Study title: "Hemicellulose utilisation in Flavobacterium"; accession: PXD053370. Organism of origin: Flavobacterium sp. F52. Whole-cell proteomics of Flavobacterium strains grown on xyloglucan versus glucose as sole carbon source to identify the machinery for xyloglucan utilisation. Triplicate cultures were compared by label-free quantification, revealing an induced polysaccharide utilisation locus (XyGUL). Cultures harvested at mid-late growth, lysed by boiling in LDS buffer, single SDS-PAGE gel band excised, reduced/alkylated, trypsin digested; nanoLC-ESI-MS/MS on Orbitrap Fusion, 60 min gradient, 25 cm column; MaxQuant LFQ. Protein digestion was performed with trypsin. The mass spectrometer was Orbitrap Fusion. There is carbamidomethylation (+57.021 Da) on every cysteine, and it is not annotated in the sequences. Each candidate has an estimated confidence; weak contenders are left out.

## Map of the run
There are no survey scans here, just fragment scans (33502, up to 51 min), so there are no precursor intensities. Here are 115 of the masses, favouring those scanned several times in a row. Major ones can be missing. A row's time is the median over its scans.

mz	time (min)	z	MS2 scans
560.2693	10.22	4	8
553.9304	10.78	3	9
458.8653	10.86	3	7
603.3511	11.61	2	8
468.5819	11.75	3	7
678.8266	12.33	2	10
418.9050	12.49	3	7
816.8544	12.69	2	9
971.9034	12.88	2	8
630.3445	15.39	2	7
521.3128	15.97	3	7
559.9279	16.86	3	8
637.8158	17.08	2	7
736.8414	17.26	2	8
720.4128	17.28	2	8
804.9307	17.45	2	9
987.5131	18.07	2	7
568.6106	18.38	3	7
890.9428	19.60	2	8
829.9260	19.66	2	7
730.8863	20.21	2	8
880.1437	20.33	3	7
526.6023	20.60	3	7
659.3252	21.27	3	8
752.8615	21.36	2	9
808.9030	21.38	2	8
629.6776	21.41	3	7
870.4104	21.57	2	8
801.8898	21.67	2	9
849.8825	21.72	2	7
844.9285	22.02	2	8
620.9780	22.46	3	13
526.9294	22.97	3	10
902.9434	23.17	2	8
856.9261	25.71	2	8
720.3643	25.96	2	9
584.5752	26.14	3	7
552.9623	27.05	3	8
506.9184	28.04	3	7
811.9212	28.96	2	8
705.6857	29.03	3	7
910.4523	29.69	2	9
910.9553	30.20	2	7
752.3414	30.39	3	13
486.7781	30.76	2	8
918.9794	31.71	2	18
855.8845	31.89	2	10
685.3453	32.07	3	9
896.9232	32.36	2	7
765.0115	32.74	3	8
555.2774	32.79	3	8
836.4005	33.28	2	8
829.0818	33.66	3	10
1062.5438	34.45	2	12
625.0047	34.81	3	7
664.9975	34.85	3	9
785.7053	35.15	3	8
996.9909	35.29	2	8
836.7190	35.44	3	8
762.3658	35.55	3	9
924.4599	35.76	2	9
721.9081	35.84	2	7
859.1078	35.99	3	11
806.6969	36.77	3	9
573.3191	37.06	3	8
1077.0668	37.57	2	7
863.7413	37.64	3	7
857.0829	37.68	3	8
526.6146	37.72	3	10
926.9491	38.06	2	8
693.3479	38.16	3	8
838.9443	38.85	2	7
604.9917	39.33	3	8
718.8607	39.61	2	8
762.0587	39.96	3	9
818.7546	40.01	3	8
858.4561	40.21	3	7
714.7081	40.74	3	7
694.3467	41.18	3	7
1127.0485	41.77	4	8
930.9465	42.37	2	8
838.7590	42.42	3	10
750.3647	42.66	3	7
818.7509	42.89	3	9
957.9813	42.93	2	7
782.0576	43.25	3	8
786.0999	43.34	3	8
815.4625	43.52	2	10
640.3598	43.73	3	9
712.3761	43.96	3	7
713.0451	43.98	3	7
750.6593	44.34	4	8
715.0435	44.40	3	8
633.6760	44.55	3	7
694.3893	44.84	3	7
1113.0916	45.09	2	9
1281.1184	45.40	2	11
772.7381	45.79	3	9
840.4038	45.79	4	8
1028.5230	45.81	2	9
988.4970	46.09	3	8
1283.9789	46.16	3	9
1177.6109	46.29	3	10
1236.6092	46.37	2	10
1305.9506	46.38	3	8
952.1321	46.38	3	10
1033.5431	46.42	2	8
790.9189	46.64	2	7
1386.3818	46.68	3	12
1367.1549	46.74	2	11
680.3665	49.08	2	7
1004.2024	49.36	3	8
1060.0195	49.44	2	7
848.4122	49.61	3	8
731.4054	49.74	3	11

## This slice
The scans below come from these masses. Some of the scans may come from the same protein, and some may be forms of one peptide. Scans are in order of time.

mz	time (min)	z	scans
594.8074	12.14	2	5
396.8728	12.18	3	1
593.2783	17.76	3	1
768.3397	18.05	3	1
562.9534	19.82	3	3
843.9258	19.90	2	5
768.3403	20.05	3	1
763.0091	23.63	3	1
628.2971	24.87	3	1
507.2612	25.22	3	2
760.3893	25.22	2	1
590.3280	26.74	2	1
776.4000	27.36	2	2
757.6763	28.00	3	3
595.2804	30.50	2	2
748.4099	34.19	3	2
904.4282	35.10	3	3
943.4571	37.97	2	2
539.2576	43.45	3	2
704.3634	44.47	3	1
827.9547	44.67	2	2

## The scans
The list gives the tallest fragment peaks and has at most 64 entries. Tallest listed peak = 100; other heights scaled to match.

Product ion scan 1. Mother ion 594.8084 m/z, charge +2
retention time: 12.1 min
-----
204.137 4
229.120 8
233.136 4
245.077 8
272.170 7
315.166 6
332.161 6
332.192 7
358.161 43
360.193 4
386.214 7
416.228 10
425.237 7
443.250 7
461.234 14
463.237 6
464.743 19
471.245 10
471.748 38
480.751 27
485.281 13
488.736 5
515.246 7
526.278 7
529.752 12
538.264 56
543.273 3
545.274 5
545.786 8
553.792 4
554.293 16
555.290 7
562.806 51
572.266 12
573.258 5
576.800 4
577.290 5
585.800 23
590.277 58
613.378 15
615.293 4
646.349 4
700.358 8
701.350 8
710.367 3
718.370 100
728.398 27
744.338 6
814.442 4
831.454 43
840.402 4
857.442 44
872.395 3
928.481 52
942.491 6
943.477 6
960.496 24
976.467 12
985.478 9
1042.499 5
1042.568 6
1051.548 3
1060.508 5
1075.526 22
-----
Proposed peptide: LDEIKEEQGK
Confidence in the match: very strong, 99%
Marked peaks: y2 204.137, b2 229.120, int DE 245.077, y3-NH3 315.166, y3 332.192, b3 358.161, y7²⁺ 416.228, a4 443.250, y4 461.234, b4 471.245, y8-H2O²⁺ 471.748, y8²⁺ 480.751, int KEEQ 515.246, y9-NH3²⁺ 529.752, y9²⁺ 538.264, y5-H2O 572.266, y5-NH3 573.258, precursor-H2O²⁺ 585.800, y5 590.277, y6-H2O 700.358, y6-NH3 701.350, b6-H2O 710.367, y6 718.370, y7-NH3 814.442, y7 831.454, b7-NH3 840.402, y8-H2O 942.491, y8-NH3 943.477, y8 960.496, b8 985.478, b9 1042.499, y9 1075.526
Likely co-fragmented peptide: M(ox)IAEDKVNPR (2+, m/z 594.81): y2 272.170, b3 332.161, y3 386.214, y4 485.281, y5 613.378, y6 728.398, y7 857.442, y8 928.481

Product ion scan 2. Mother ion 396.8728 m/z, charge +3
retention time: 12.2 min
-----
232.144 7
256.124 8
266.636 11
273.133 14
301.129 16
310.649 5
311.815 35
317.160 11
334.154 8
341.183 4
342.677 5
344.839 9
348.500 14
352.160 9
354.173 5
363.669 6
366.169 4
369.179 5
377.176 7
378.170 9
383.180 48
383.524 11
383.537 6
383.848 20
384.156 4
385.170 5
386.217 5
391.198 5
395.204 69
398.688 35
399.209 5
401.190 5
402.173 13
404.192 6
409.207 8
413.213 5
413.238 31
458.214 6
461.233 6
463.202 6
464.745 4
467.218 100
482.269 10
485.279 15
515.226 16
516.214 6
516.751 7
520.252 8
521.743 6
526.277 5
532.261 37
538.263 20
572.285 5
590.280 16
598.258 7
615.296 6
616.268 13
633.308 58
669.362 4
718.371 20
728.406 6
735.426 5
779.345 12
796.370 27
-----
Same neutral mass as scan 1, at another charge and at about the same time. Recurring here: scan 1's y4, y5, y6 and y9²⁺.
Proposed peptide: LDEIKEEQGK
Confidence in the match: strong, 90%
Marked peaks: precursor-NH3³⁺ 391.198, y4 461.233, y9²⁺ 538.263, y5 590.280, y6 718.371

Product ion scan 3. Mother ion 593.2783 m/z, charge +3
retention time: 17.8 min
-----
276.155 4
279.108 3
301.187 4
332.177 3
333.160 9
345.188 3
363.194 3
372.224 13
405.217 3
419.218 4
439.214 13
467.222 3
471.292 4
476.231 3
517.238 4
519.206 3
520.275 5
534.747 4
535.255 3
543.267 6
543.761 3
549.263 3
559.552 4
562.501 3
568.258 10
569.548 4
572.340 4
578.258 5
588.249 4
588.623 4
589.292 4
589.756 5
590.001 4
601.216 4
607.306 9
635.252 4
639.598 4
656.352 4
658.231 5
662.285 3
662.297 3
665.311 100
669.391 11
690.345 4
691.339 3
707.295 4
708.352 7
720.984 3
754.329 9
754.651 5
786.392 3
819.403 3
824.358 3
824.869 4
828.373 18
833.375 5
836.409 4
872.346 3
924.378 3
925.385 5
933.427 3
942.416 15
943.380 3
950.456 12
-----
Proposed peptide: IKDYSTQNYPEYEK
Confidence in the match: very strong, 99%
Marked peaks: y2 276.155, y5²⁺ 333.160, y3 439.214, b8-NH3²⁺ 467.222, int PEYE 519.206, b4 520.275, y4 568.258, b5-H2O 589.292, b5 607.306, y5 665.311, b6-H2O 690.345, b6 708.352, y13-NH3²⁺ 824.358, y6 828.373, b7 836.409, y7-NH3 925.385, b8-NH3 933.427, y7 942.416, b8 950.456

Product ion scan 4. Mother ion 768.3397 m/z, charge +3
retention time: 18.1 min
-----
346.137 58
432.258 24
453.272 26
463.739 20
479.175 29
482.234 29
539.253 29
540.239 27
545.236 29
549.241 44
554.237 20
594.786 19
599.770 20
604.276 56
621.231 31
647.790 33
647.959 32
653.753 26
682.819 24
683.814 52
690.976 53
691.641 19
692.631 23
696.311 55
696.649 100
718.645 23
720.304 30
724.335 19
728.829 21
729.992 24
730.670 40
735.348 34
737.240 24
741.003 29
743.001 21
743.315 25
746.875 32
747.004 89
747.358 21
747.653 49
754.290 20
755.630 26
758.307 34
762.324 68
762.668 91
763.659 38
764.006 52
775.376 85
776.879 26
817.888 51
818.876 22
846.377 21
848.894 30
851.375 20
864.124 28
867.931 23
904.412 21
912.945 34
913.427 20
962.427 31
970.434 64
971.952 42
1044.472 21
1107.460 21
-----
Proposed peptide: DTFDQM(ox)GKPAVSM(ox)QMNSQGAK
Confidence in the match: strong, 90%
Marked peaks: b3-H2O 346.137, b4 479.175, y10-H2O²⁺ 540.239, b10-H2O²⁺ 545.236, y10²⁺ 549.241, b10²⁺ 554.237, y13²⁺ 682.819, y19³⁺ 696.311, y19³⁺ M+1 696.649, y7 735.348, b6-NH3 737.240, y14²⁺ 746.875, precursor-CH4SO³⁺ 747.004, precursor-H2O³⁺ 762.324, precursor-NH3³⁺ 762.668, y15²⁺ 775.376, y8-NH3 846.377, y16²⁺ 848.894, y17-NH3²⁺ 904.412, y18²⁺ 970.434, b10 1107.460

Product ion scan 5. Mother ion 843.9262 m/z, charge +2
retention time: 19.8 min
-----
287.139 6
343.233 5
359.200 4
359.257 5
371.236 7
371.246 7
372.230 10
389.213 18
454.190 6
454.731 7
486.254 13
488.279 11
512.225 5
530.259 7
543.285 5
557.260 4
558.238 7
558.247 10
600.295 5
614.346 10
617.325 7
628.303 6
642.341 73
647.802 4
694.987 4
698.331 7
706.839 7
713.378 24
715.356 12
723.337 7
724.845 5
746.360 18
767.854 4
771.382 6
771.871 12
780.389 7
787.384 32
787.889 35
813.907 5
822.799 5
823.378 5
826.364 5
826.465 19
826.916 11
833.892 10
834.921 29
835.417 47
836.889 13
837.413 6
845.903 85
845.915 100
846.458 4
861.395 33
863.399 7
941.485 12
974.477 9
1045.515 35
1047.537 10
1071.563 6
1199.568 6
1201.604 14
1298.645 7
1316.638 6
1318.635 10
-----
Proposed peptide: IKEDGVAIDEEVNQK
Confidence in the match: very strong, 99%
Marked peaks: a3 343.233, b3 371.236, y3 389.213, b4 486.254, y4 488.279, b5 543.285, b11²⁺ 600.295, a6 614.346, y5 617.325, b6 642.341, b13-NH3²⁺ 698.331, b13²⁺ 706.839, b7 713.378, y13²⁺ 723.337, y6 746.360, y14²⁺ 787.384, y14²⁺ M+1 787.889, b8 826.465, precursor-H2O²⁺ 834.921, precursor-NH3²⁺ 835.417, y7 861.395, b9 941.485, y8 974.477, y9 1045.515, b11 1199.568, y11 1201.604, b12 1298.645, y12 1316.638

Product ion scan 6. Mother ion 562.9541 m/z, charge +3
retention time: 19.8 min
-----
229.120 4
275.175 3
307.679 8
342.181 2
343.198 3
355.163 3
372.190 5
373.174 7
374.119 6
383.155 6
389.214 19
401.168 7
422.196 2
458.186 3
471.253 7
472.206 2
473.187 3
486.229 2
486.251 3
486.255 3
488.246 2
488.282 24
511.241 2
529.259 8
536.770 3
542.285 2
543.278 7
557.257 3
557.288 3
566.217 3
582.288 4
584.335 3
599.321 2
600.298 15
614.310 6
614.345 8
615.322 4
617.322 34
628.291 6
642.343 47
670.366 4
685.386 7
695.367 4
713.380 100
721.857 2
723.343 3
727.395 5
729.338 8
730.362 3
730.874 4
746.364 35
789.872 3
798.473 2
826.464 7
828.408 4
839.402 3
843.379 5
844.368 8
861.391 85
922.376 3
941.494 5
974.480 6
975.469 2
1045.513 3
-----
Same neutral mass as scan 5, in a different charge state and at about the same time. The peaks in common include that scan's y3, y4, y5, y6, y7, y8, y9 and y13²⁺.
Proposed peptide: IKEDGVAIDEEVNQK
Confidence in the match: very strong, 99%
Marked peaks: int ID 229.120, y2 275.175, int KED-H2O 355.163, y3-NH3 372.190, int KED 373.174, int DEE 374.119, y3 389.214, int EDGV 401.168, y7-H2O²⁺ 422.196, b9²⁺ 471.253, int EEVN 472.206, int DEEV 473.187, b4 486.255, y4 488.282, b5 543.278, precursor-NH3³⁺ 557.288, y5-H2O 599.321, b11²⁺ 600.298, y5 617.322, b6 642.343, a7 685.386, b7-H2O 695.367, b7 713.380, y13²⁺ 723.343, y6-NH3 729.338, y6 746.364, a8 798.473, b8 826.464, y7-H2O 843.379, y7-NH3 844.368, y7 861.391, b9 941.494, y8 974.480, y9 1045.513

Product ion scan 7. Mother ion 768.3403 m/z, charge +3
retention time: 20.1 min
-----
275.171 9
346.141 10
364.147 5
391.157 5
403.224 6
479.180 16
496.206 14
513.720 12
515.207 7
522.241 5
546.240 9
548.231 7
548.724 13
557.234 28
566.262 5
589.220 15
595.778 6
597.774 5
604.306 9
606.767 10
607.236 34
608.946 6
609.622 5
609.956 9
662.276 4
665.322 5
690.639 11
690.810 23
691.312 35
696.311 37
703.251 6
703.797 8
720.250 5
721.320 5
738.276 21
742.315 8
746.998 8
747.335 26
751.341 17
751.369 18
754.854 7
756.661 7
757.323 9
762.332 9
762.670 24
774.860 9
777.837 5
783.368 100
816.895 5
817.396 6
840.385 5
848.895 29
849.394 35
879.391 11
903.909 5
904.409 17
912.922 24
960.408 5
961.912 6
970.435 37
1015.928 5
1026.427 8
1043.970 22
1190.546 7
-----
The same precursor as scan 4, but 2 min later. A modification may sit on another residue here, which would move the fragments between the two sites. Recurring here: that scan's b4, y16²⁺, y18²⁺ and y19³⁺.
Proposed peptide: DTFDQMGKPAVSM(ox)QM(ox)NSQGAK
Confidence in the match: very strong, 99%
Marked peaks: y3 275.171, b3-H2O 346.141, b3 364.147, int FDQ 391.157, y4 403.224, b4 479.180, y9²⁺ 513.720, b10²⁺ 546.240, y10-H2O²⁺ 548.231, y10-NH3²⁺ 548.724, y10²⁺ 557.234, b5-H2O 589.220, b11²⁺ 595.778, y11-H2O²⁺ 597.774, y6 604.306, y11²⁺ 606.767, b5 607.236, y13²⁺ 690.810, y13²⁺ M+1 691.312, y19³⁺ 696.311, b13-H2O²⁺ 703.797, b6 738.276, y7 751.341, y15-CH4SO²⁺ 751.369, y14²⁺ 754.854, precursor-H2O³⁺ 762.332, precursor-NH3³⁺ 762.670, y15-NH3²⁺ 774.860, y15²⁺ 783.368, y16-CH4SO²⁺ 816.895, y16-CH4SO²⁺ M+1 817.396, y16-NH3²⁺ 840.385, y16²⁺ 848.895, y16²⁺ M+1 849.394, y8 879.391, y17-H2O²⁺ 903.909, y17-NH3²⁺ 904.409, y17²⁺ 912.922, y18-NH3²⁺ 961.912, y18²⁺ 970.435, y9 1026.427, y19²⁺ 1043.970, b11 1190.546

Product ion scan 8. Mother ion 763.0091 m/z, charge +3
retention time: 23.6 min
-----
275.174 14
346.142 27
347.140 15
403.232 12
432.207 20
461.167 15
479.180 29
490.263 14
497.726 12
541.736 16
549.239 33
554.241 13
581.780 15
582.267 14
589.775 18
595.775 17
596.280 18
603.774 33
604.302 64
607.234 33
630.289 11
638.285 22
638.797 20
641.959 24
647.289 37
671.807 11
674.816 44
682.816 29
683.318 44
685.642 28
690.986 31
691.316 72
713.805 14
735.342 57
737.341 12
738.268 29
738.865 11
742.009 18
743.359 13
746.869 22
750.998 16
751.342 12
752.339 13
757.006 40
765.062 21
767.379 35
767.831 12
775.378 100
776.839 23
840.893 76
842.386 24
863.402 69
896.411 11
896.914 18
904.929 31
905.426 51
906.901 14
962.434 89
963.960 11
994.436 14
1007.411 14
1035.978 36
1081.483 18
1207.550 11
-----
Against scan 4, the neutral mass is about 15.99 Da lighter. Recurring here: scan 4's b4, b10²⁺ and y7. Shifted by that mass, divided by the ion's charge: scan 4's y13²⁺ to 674.816, y14²⁺ to 738.865, y15²⁺ to 767.379, y16²⁺ to 840.893, y18²⁺ to 962.434.
Proposed peptide: DTFDQM(ox)GKPAVSMQMNSQGAK
Confidence in the match: very strong, 99%
Marked peaks: y3 275.174, b3-H2O 346.142, int SMQ 347.140, y4 403.232, y8²⁺ 432.207, b4-H2O 461.167, b4 479.180, y5 490.263, y9²⁺ 497.726, b10²⁺ 554.241, y11-H2O²⁺ 581.780, y11-NH3²⁺ 582.267, b11²⁺ 603.774, y6 604.302, b5 607.234, b12-H2O²⁺ 638.285, y18³⁺ 641.959, b12²⁺ 647.289, y13²⁺ 674.816, y19³⁺ 690.986, y19³⁺ M+1 691.316, y7 735.342, y14²⁺ 738.865, precursor-H2O³⁺ 757.006, y15²⁺ 767.379, b14-H2O²⁺ 767.831, b14²⁺ 776.839, y16²⁺ 840.893, y8 863.402, y17-NH3²⁺ 896.411, y17-NH3²⁺ M+1 896.914, y17²⁺ 904.929, y17²⁺ M+1 905.426, y18²⁺ 962.434, y9 994.436, y19²⁺ 1035.978, y10 1081.483

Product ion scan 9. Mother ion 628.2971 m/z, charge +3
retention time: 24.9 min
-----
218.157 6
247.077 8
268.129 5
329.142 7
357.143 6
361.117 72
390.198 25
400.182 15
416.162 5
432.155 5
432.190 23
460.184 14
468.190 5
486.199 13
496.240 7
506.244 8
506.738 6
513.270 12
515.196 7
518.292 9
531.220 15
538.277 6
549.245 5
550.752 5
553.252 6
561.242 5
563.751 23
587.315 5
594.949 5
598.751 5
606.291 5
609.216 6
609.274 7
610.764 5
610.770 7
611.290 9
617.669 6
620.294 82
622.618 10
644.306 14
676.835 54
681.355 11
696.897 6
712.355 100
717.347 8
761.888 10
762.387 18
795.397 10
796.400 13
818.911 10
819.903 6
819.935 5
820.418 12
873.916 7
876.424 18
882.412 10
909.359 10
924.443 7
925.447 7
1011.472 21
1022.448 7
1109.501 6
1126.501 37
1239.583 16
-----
Proposed peptide: MDNVAIIDSENYKGDAK
Confidence in the match: very strong, 99%
Marked peaks: b2 247.077, int DNV 329.142, b3 361.117, y4 390.198, int DNVA 400.182, a4 432.190, b4 460.184, y9²⁺ 506.244, y5 518.292, b5 531.220, y10²⁺ 563.751, y11-H2O²⁺ 611.290, y11²⁺ 620.294, precursor-NH3³⁺ 622.618, b6 644.306, y12²⁺ 676.835, y6 681.355, y13²⁺ 712.355, y14²⁺ 761.888, y14²⁺ M+1 762.387, y7 795.397, y15²⁺ 818.911, y16²⁺ 876.424, y8 924.443, y8 M+1 925.447, y9 1011.472, y10 1126.501, y11 1239.583

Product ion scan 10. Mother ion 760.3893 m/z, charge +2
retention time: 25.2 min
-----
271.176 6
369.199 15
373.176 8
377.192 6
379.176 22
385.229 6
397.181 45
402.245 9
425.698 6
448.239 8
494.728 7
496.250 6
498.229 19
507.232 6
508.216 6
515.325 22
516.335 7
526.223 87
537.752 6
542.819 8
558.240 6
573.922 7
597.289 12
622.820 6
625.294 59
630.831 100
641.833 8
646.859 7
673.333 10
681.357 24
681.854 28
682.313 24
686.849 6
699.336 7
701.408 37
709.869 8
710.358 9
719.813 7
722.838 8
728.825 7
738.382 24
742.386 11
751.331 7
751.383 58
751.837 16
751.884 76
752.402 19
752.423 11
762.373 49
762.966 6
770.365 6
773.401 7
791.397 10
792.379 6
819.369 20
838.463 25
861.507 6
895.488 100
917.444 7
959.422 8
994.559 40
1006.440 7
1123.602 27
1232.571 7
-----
Proposed peptide: TGTHEVGHWLNLR
Confidence in the match: very strong, 99%
Marked peaks: y2-NH3 271.176, b4-H2O 379.176, b4 397.181, y3 402.245, a5 498.229, b5-H2O 508.216, y4 515.325, b5 526.223, b6 625.294, y10²⁺ 630.831, b12²⁺ 673.333, y11²⁺ 681.357, y11²⁺ M+1 681.854, b7 682.313, y5 701.408, y12²⁺ 709.869, precursor-H2O²⁺ 751.383, precursor-NH3²⁺ 751.884, b8 819.369, y6 838.463, y7 895.488, y8 994.559, y9 1123.602, b11 1232.571

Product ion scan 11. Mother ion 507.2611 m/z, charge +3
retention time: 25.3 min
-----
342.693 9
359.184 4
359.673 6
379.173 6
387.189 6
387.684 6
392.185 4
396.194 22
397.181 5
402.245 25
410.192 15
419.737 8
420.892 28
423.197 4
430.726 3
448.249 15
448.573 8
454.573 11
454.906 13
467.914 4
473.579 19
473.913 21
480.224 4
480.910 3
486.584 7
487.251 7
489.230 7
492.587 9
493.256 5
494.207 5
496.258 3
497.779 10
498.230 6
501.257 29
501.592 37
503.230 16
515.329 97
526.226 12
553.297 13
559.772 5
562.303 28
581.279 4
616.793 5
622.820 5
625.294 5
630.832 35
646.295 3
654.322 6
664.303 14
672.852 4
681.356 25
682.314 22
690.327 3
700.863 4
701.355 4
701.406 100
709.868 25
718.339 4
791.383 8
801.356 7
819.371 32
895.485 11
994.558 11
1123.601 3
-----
Same neutral mass as scan 10, in a different charge state and at about the same time. Recurring here: that scan's y4, y5, y7, y8, y9, y10²⁺, y11²⁺ and y12²⁺.
Proposed peptide: TGTHEVGHWLNLR
Confidence in the match: very strong, 99%
Marked peaks: y5-NH3²⁺ 342.693, b4-H2O 379.173, b4 397.181, y3 402.245, b8²⁺ 410.192, y6²⁺ 419.737, y10³⁺ 420.892, int HEVG 423.197, y7²⁺ 448.249, y11³⁺ 454.573, y11³⁺ M+1 454.906, y12³⁺ 473.579, y12³⁺ M+1 473.913, y8²⁺ 497.779, a5 498.230, precursor-H2O³⁺ 501.257, precursor-NH3³⁺ 501.592, b9²⁺ 503.230, y4 515.329, b5 526.226, y9-H2O²⁺ 553.297, b10²⁺ 559.772, y9²⁺ 562.303, b11²⁺ 616.793, b6 625.294, y10²⁺ 630.832, a7 654.322, b7-H2O 664.303, y11²⁺ 681.356, b7 682.314, y12-H2O²⁺ 700.863, y12-NH3²⁺ 701.355, y5 701.406, y12²⁺ 709.868, a8 791.383, b8-H2O 801.356, b8 819.371, y7 895.485, y8 994.558, y9 1123.601

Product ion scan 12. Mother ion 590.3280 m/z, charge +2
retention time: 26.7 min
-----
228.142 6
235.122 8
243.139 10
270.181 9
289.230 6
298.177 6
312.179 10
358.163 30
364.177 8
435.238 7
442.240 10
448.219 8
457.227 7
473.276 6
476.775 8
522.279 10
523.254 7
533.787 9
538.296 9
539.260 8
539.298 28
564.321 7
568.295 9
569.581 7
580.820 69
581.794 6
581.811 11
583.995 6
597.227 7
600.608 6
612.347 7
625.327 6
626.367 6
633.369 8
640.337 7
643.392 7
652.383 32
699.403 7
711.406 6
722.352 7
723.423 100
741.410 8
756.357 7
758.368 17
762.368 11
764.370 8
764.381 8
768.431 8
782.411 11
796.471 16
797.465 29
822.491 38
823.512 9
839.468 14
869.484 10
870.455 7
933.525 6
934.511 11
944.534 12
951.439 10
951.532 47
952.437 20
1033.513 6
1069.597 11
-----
Proposed peptide: DIEVAINLHR
Confidence in the match: very strong, 99%
Marked peaks: y2 312.179, b3 358.163, b4 457.227, y4-NH3 522.279, y4 539.298, precursor-NH3²⁺ 581.811, y5 652.383, y6 723.423, y7 822.491, y8-H2O 933.525, y8-NH3 934.511, y8 951.532
Likely co-fragmented peptide: TIKNEISLTGVGLHTGK (3+, m/z 590.00): y4 442.240, y6 612.347, b6 699.403, y7 711.406, y8 768.431, y9 869.484, y11 1069.597

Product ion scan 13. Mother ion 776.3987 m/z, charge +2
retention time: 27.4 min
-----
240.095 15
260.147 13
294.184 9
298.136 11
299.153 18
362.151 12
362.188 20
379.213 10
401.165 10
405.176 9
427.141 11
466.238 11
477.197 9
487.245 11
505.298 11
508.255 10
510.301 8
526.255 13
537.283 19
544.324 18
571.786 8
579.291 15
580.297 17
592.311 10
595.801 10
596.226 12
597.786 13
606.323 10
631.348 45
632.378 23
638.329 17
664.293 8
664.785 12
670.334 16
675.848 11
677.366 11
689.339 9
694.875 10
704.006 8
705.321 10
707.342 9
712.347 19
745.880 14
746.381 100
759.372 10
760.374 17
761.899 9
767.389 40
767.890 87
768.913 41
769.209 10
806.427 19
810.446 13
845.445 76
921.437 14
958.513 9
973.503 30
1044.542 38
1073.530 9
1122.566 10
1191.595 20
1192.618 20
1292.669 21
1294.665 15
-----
Proposed peptide: KMTFAQVDSIAQGR
Confidence in the match: very strong, 99%
Marked peaks: b2 260.147, b4 508.255, y5 544.324, b5 579.291, y6 631.348, y12-NH3²⁺ 638.329, b13²⁺ 689.339, b6 707.342, y13²⁺ 712.347, y7 746.381, precursor-H2O²⁺ 767.389, precursor-NH3²⁺ 767.890, b7 806.427, y8 845.445, b8 921.437, y9 973.503, y10 1044.542, y11 1191.595, b11 1192.618, y12 1292.669

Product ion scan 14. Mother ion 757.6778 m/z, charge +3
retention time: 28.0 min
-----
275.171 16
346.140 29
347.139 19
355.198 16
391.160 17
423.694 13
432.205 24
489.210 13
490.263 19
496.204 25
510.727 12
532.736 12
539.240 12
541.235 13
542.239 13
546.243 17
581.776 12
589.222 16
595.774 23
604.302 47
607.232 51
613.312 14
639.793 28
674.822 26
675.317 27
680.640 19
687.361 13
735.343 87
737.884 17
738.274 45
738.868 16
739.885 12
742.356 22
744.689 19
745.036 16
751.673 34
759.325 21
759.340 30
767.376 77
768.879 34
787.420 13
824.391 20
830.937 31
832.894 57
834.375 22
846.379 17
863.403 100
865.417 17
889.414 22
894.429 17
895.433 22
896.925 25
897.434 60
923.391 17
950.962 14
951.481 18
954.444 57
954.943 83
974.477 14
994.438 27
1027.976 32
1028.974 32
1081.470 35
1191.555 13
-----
Relative to scan 8, this peptide measures about 15.99 Da lighter. The peaks in common include that scan's y7, y8, y8²⁺, y9, y10, y13²⁺, y14²⁺ and y15²⁺. Moved by the same mass, divided by the ion's charge: scan 8's b10²⁺ to 546.243, b11²⁺ to 595.774, y16²⁺ to 832.894, y17²⁺ to 896.925, y18²⁺ to 954.444.
Proposed peptide: DTFDQMGKPAVSMQMNSQGAK
Confidence in the match: very strong, 99%
Marked peaks: y3 275.171, b3-H2O 346.140, int SMQ 347.139, int PAVS 355.198, int FDQ 391.160, y8-NH3²⁺ 423.694, y8²⁺ 432.205, y9-NH3²⁺ 489.210, y5 490.263, b9²⁺ 510.727, y10-NH3²⁺ 532.736, y10²⁺ 541.235, b10²⁺ 546.243, y11-H2O²⁺ 581.776, b5-H2O 589.222, b11²⁺ 595.774, y6 604.302, b5 607.232, y13²⁺ 674.822, y13²⁺ M+1 675.317, y7 735.343, b6 738.274, y14²⁺ 738.868, precursor-H2O³⁺ 751.673, y15²⁺ 767.376, y16-NH3²⁺ 824.391, y16²⁺ 832.894, b15²⁺ 834.375, y8-NH3 846.379, y8 863.403, y17²⁺ 896.925, b8 923.391, y18²⁺ 954.444, y18²⁺ M+1 954.943, y9 994.438, y19²⁺ 1027.976, y10 1081.470

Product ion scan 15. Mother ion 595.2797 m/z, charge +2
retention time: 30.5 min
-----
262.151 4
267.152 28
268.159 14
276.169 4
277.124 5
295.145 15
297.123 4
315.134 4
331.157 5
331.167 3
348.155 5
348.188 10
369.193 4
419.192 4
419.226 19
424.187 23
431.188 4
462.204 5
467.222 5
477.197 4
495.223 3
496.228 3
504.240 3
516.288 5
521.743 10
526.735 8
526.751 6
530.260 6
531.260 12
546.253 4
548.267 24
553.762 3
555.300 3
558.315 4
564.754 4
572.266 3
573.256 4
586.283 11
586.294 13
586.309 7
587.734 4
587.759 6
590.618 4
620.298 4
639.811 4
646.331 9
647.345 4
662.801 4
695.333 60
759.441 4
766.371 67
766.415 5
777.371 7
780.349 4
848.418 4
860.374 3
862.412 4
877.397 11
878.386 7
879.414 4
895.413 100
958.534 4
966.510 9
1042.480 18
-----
Proposed peptide: FFEAFEANSK
Confidence in the match: very strong, 99%
Marked peaks: a2 267.152, b2 295.145, y3-NH3 331.157, int FEA 348.155, y3 348.188, int AFEA 419.192, y4 419.226, b3 424.187, int EAFE 477.197, b4 495.223, y9²⁺ 521.743, y5-H2O 530.260, y5 548.267, precursor-H2O²⁺ 586.283, y6 695.333, y7 766.371, y8-H2O 877.397, y8-NH3 878.386, y8 895.413, y9 1042.480

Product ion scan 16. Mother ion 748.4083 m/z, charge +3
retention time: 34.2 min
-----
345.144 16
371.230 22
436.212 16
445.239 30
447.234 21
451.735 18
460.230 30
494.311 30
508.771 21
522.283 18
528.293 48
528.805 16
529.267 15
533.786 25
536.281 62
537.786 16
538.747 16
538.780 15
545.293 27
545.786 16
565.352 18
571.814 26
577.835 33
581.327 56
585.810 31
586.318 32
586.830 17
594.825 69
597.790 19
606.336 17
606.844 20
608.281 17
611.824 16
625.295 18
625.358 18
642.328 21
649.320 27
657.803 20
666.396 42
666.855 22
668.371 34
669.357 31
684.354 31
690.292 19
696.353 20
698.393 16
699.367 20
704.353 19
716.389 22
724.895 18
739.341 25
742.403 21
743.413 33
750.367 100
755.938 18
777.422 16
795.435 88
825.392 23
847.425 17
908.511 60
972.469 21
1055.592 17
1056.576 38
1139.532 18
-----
Proposed peptide: ELEKHPNAIGVFLETAHPIK
Confidence in the match: very strong, 99%
Marked peaks: int LEK 371.230, b8²⁺ 460.230, y4 494.311, y9²⁺ 528.293, b10-H2O²⁺ 536.281, b10²⁺ 545.293, y5 565.352, y10²⁺ 577.835, b11-H2O²⁺ 585.810, b11-NH3²⁺ 586.318, b11²⁺ 594.825, y11²⁺ 606.336, y6 666.396, y13²⁺ 698.393, b13-NH3²⁺ 716.389, b13²⁺ 724.895, precursor-H2O³⁺ 742.403, y7-H2O 777.422, y7 795.435, y8 908.511, y9 1055.592

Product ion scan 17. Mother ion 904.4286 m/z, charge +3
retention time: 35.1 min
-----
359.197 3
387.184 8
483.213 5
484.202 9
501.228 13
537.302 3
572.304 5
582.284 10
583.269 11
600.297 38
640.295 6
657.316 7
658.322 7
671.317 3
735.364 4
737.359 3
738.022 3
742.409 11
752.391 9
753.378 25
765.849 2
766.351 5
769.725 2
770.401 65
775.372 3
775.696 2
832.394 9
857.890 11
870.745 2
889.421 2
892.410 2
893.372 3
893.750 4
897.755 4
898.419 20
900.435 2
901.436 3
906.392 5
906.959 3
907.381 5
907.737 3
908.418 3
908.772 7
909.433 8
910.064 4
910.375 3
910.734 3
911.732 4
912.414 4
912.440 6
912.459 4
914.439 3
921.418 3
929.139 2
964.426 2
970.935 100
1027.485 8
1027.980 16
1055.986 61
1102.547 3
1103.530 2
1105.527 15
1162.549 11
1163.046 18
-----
Proposed peptide: TDGLNVGLPEGQMGNSEVGHMNLGAGR with an M+1 precursor
Confidence in the match: strong, 90%
Marked peaks: b4 387.184, b5-H2O 483.213, b5-NH3 484.202, b5 501.228, a6 572.304, b6-H2O 582.284, b6-NH3 583.269, b6 600.297, b7-NH3 640.295, b7 657.316, b7 M+1 658.322, y13²⁺ 671.317, a8 742.409, b8-H2O 752.391, b8-NH3 753.378, b8 770.401, y17²⁺ 857.890, precursor-NH3³⁺ 898.419, y9 912.440, y19²⁺ 970.935, y20²⁺ 1027.485, y20²⁺ M+1 1027.980, y21²⁺ 1055.986, y22²⁺ 1105.527, y23²⁺ 1162.549, y23²⁺ M+1 1163.046

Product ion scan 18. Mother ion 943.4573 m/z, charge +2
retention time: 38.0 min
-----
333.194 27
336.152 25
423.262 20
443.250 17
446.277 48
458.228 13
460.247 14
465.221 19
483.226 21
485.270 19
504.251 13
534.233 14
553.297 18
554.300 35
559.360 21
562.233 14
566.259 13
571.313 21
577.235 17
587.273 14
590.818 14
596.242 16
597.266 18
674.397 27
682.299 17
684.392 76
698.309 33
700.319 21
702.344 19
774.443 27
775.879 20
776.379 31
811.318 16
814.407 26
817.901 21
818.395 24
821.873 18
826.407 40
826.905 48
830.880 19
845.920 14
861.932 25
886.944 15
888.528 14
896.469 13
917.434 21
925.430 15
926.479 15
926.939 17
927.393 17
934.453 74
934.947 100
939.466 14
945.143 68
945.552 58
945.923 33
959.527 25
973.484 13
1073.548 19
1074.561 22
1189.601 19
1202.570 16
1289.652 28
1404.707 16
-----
Proposed peptide: YATFNTNDANTNLLWK
Confidence in the match: very strong, 99%
Marked peaks: y2 333.194, b3 336.152, y3 446.277, b4-H2O 465.221, b4 483.226, y4 559.360, b5 597.266, b6 698.309, y12²⁺ 702.344, y6 774.443, y13²⁺ 775.879, y13²⁺ M+1 776.379, y14-NH3²⁺ 817.901, y14-NH3²⁺ M+1 818.395, y14²⁺ 826.407, y14²⁺ M+1 826.905, y15²⁺ 861.932, b8 927.393, precursor-H2O²⁺ 934.453, precursor-NH3²⁺ 934.947, y8 959.527, y9 1074.561, y11 1289.652

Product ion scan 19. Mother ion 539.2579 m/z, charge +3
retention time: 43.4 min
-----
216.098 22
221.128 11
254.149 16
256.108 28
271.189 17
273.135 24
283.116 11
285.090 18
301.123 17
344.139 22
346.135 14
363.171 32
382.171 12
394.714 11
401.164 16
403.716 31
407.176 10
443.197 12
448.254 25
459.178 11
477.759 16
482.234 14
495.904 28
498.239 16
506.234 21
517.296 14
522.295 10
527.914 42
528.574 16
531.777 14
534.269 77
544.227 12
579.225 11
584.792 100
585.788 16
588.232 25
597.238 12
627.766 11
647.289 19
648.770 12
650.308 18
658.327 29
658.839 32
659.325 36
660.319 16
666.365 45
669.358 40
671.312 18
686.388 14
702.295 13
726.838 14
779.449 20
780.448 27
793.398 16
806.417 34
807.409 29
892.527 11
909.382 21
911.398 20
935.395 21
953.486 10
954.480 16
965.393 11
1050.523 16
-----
Proposed peptide: NWFTNFHFDFIK
Confidence in the match: very strong, 99%
Marked peaks: a2 273.135, b2-H2O 283.116, y6²⁺ 403.716, y4 522.295, y8²⁺ 534.269, y9²⁺ 584.792, y10²⁺ 658.327, y5 669.358, y6 806.417, y7 953.486

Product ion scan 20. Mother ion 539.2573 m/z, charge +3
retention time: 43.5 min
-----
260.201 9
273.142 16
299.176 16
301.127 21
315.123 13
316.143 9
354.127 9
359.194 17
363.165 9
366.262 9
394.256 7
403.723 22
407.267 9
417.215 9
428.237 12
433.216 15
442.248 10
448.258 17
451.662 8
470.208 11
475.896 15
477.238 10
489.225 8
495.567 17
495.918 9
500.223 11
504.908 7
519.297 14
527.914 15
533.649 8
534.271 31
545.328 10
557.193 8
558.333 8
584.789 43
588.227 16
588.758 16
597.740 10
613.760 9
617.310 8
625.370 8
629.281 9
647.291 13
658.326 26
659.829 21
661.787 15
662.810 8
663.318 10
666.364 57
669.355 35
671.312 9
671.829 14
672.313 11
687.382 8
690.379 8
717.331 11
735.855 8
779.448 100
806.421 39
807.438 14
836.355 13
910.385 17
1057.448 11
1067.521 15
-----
The same precursor as scan 19 and at about the same time. Shared peaks include scan 19's y5, y6, y8²⁺, y9²⁺ and y10²⁺.
Proposed peptide: NWFTNFHFDFIK
Confidence in the match: very strong, 99%
Marked peaks: y2 260.201, b2 301.127, int FTN 363.165, y3 407.267, y7²⁺ 477.238, int TNFH 500.223, y8²⁺ 534.271, y9²⁺ 584.789, y10²⁺ 658.326, y5 669.355, y6 806.421, y8 1067.521

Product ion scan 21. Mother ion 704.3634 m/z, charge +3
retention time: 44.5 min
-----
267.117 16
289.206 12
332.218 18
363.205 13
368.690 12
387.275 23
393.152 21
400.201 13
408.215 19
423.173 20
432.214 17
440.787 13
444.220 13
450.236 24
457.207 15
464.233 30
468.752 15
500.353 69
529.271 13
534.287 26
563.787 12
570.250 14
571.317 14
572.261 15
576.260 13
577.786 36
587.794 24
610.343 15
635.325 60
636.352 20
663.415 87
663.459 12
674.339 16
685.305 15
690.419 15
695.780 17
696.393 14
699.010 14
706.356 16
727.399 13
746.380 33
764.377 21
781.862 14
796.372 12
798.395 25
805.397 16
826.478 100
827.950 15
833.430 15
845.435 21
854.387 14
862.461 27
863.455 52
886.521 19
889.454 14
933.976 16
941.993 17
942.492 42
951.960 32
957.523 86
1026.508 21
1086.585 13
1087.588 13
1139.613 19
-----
Proposed peptide: EVPMHGIVYQMYYLVLR
Confidence in the match: very strong, 99%
Marked peaks: y5²⁺ 332.218, y3 387.275, int YQM 423.173, b4 457.207, y4 500.353, b5-H2O 576.260, b10²⁺ 577.786, y5 663.415, b7-H2O 746.380, b7 764.377, y6 826.478, y13²⁺ 827.950, b8-H2O 845.435, b14-NH3²⁺ 854.387, b8 863.455, y15²⁺ 941.993, y7 957.523, b9 1026.508

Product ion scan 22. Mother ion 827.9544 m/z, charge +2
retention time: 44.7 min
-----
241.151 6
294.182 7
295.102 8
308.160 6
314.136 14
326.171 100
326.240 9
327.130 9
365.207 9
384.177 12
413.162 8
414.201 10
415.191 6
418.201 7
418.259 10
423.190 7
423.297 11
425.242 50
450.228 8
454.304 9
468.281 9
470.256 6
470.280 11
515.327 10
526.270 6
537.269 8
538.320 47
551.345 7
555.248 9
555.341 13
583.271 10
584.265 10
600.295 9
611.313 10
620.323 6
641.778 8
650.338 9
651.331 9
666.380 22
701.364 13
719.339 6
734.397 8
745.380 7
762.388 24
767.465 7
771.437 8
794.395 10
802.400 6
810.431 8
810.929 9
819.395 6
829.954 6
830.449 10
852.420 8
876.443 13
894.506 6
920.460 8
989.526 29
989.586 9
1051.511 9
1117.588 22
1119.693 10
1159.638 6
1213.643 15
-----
Proposed peptide: DPIVLQINPEELFK
Confidence in the match: very strong, 99%
Marked peaks: y2 294.182, b3-H2O 308.160, b3 326.171, int IVL 326.240, int PIVL 423.297, b4 425.242, int IVLQ 454.304, b5 538.320, b6 666.380, y6-NH3 745.380, y6 762.388, y7 876.443, y8 989.526, y9 1117.588, y10-NH3 1213.643

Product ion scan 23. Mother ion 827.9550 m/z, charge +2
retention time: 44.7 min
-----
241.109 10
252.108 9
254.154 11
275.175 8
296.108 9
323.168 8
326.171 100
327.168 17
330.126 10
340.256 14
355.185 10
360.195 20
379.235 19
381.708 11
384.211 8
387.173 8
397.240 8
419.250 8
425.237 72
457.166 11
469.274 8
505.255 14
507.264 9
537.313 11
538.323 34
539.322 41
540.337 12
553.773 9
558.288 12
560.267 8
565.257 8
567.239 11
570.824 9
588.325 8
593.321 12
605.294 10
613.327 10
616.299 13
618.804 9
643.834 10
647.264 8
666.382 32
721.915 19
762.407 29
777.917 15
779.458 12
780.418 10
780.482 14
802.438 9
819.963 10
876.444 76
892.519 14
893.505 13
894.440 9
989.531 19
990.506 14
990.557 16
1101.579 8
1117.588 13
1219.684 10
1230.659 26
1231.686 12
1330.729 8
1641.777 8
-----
Same precursor as scan 22 and at about the same time. Shared peaks include that scan's b3, b4, b5, b6, y7, y8 and y9.
Proposed peptide: DPIVLQINPEELFK
Confidence in the match: very strong, 99%
Marked peaks: b3 326.171, b4 425.237, int LQIN 469.274, b5 538.323, int PEELF 616.299, b6 666.382, y12²⁺ 721.915, y6 762.407, b7 779.458, y7 876.444, b8 893.505, y8 989.531, b9 990.557, b10-H2O 1101.579, y9 1117.588, y10 1230.659

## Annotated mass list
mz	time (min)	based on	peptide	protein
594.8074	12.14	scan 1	LDEIKEEQGK	-
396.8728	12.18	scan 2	LDEIKEEQGK	-
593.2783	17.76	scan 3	IKDYSTQNYPEYEK	-
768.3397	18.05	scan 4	DTFDQM(ox)GKPAVSM(ox)QMNSQGAK	secD
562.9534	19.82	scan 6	IKEDGVAIDEEVNQK	secD
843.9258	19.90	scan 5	IKEDGVAIDEEVNQK	secD
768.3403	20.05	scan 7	DTFDQMGKPAVSM(ox)QM(ox)NSQGAK	secD
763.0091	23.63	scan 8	DTFDQM(ox)GKPAVSMQMNSQGAK	secD
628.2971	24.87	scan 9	MDNVAIIDSENYKGDAK	TonB-dependent receptor (A0A444VSI5)
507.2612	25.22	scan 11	TGTHEVGHWLNLR	-
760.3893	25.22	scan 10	TGTHEVGHWLNLR	-
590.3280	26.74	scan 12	DIEVAINLHR	-
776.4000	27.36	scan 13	KMTFAQVDSIAQGR	-
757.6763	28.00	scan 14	DTFDQMGKPAVSMQMNSQGAK	secD
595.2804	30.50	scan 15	FFEAFEANSK	secD
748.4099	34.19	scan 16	ELEKHPNAIGVFLETAHPIK	-
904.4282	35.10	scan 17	TDGLNVGLPEGQMGNSEVGHMNLGAGR with an M+1 precursor	gpmI
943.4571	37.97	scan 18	YATFNTNDANTNLLWK	TonB-dependent receptor (A0A444VSI5)
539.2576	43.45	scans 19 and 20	NWFTNFHFDFIK	secD
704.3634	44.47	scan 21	EVPMHGIVYQMYYLVLR	-
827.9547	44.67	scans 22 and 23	DPIVLQINPEELFK	-

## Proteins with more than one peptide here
- Scans 4, 5, 6, 7, 8, 14, 15, 19 and 20: 4 peptides of Multifunctional fusion protein (secD, A0ABY0LKE6, Flavobacterium anhuiense). These scans cover residues 131-140, 392-412, 667-678 and 760-774 of its 996 residues.
- Scans 9 and 18: 2 peptides of TonB-dependent receptor (NU08_4355, A0A444VSI5, Flavobacterium anhuiense). These scans cover residues 172-187 and 249-265 of its 688 residues.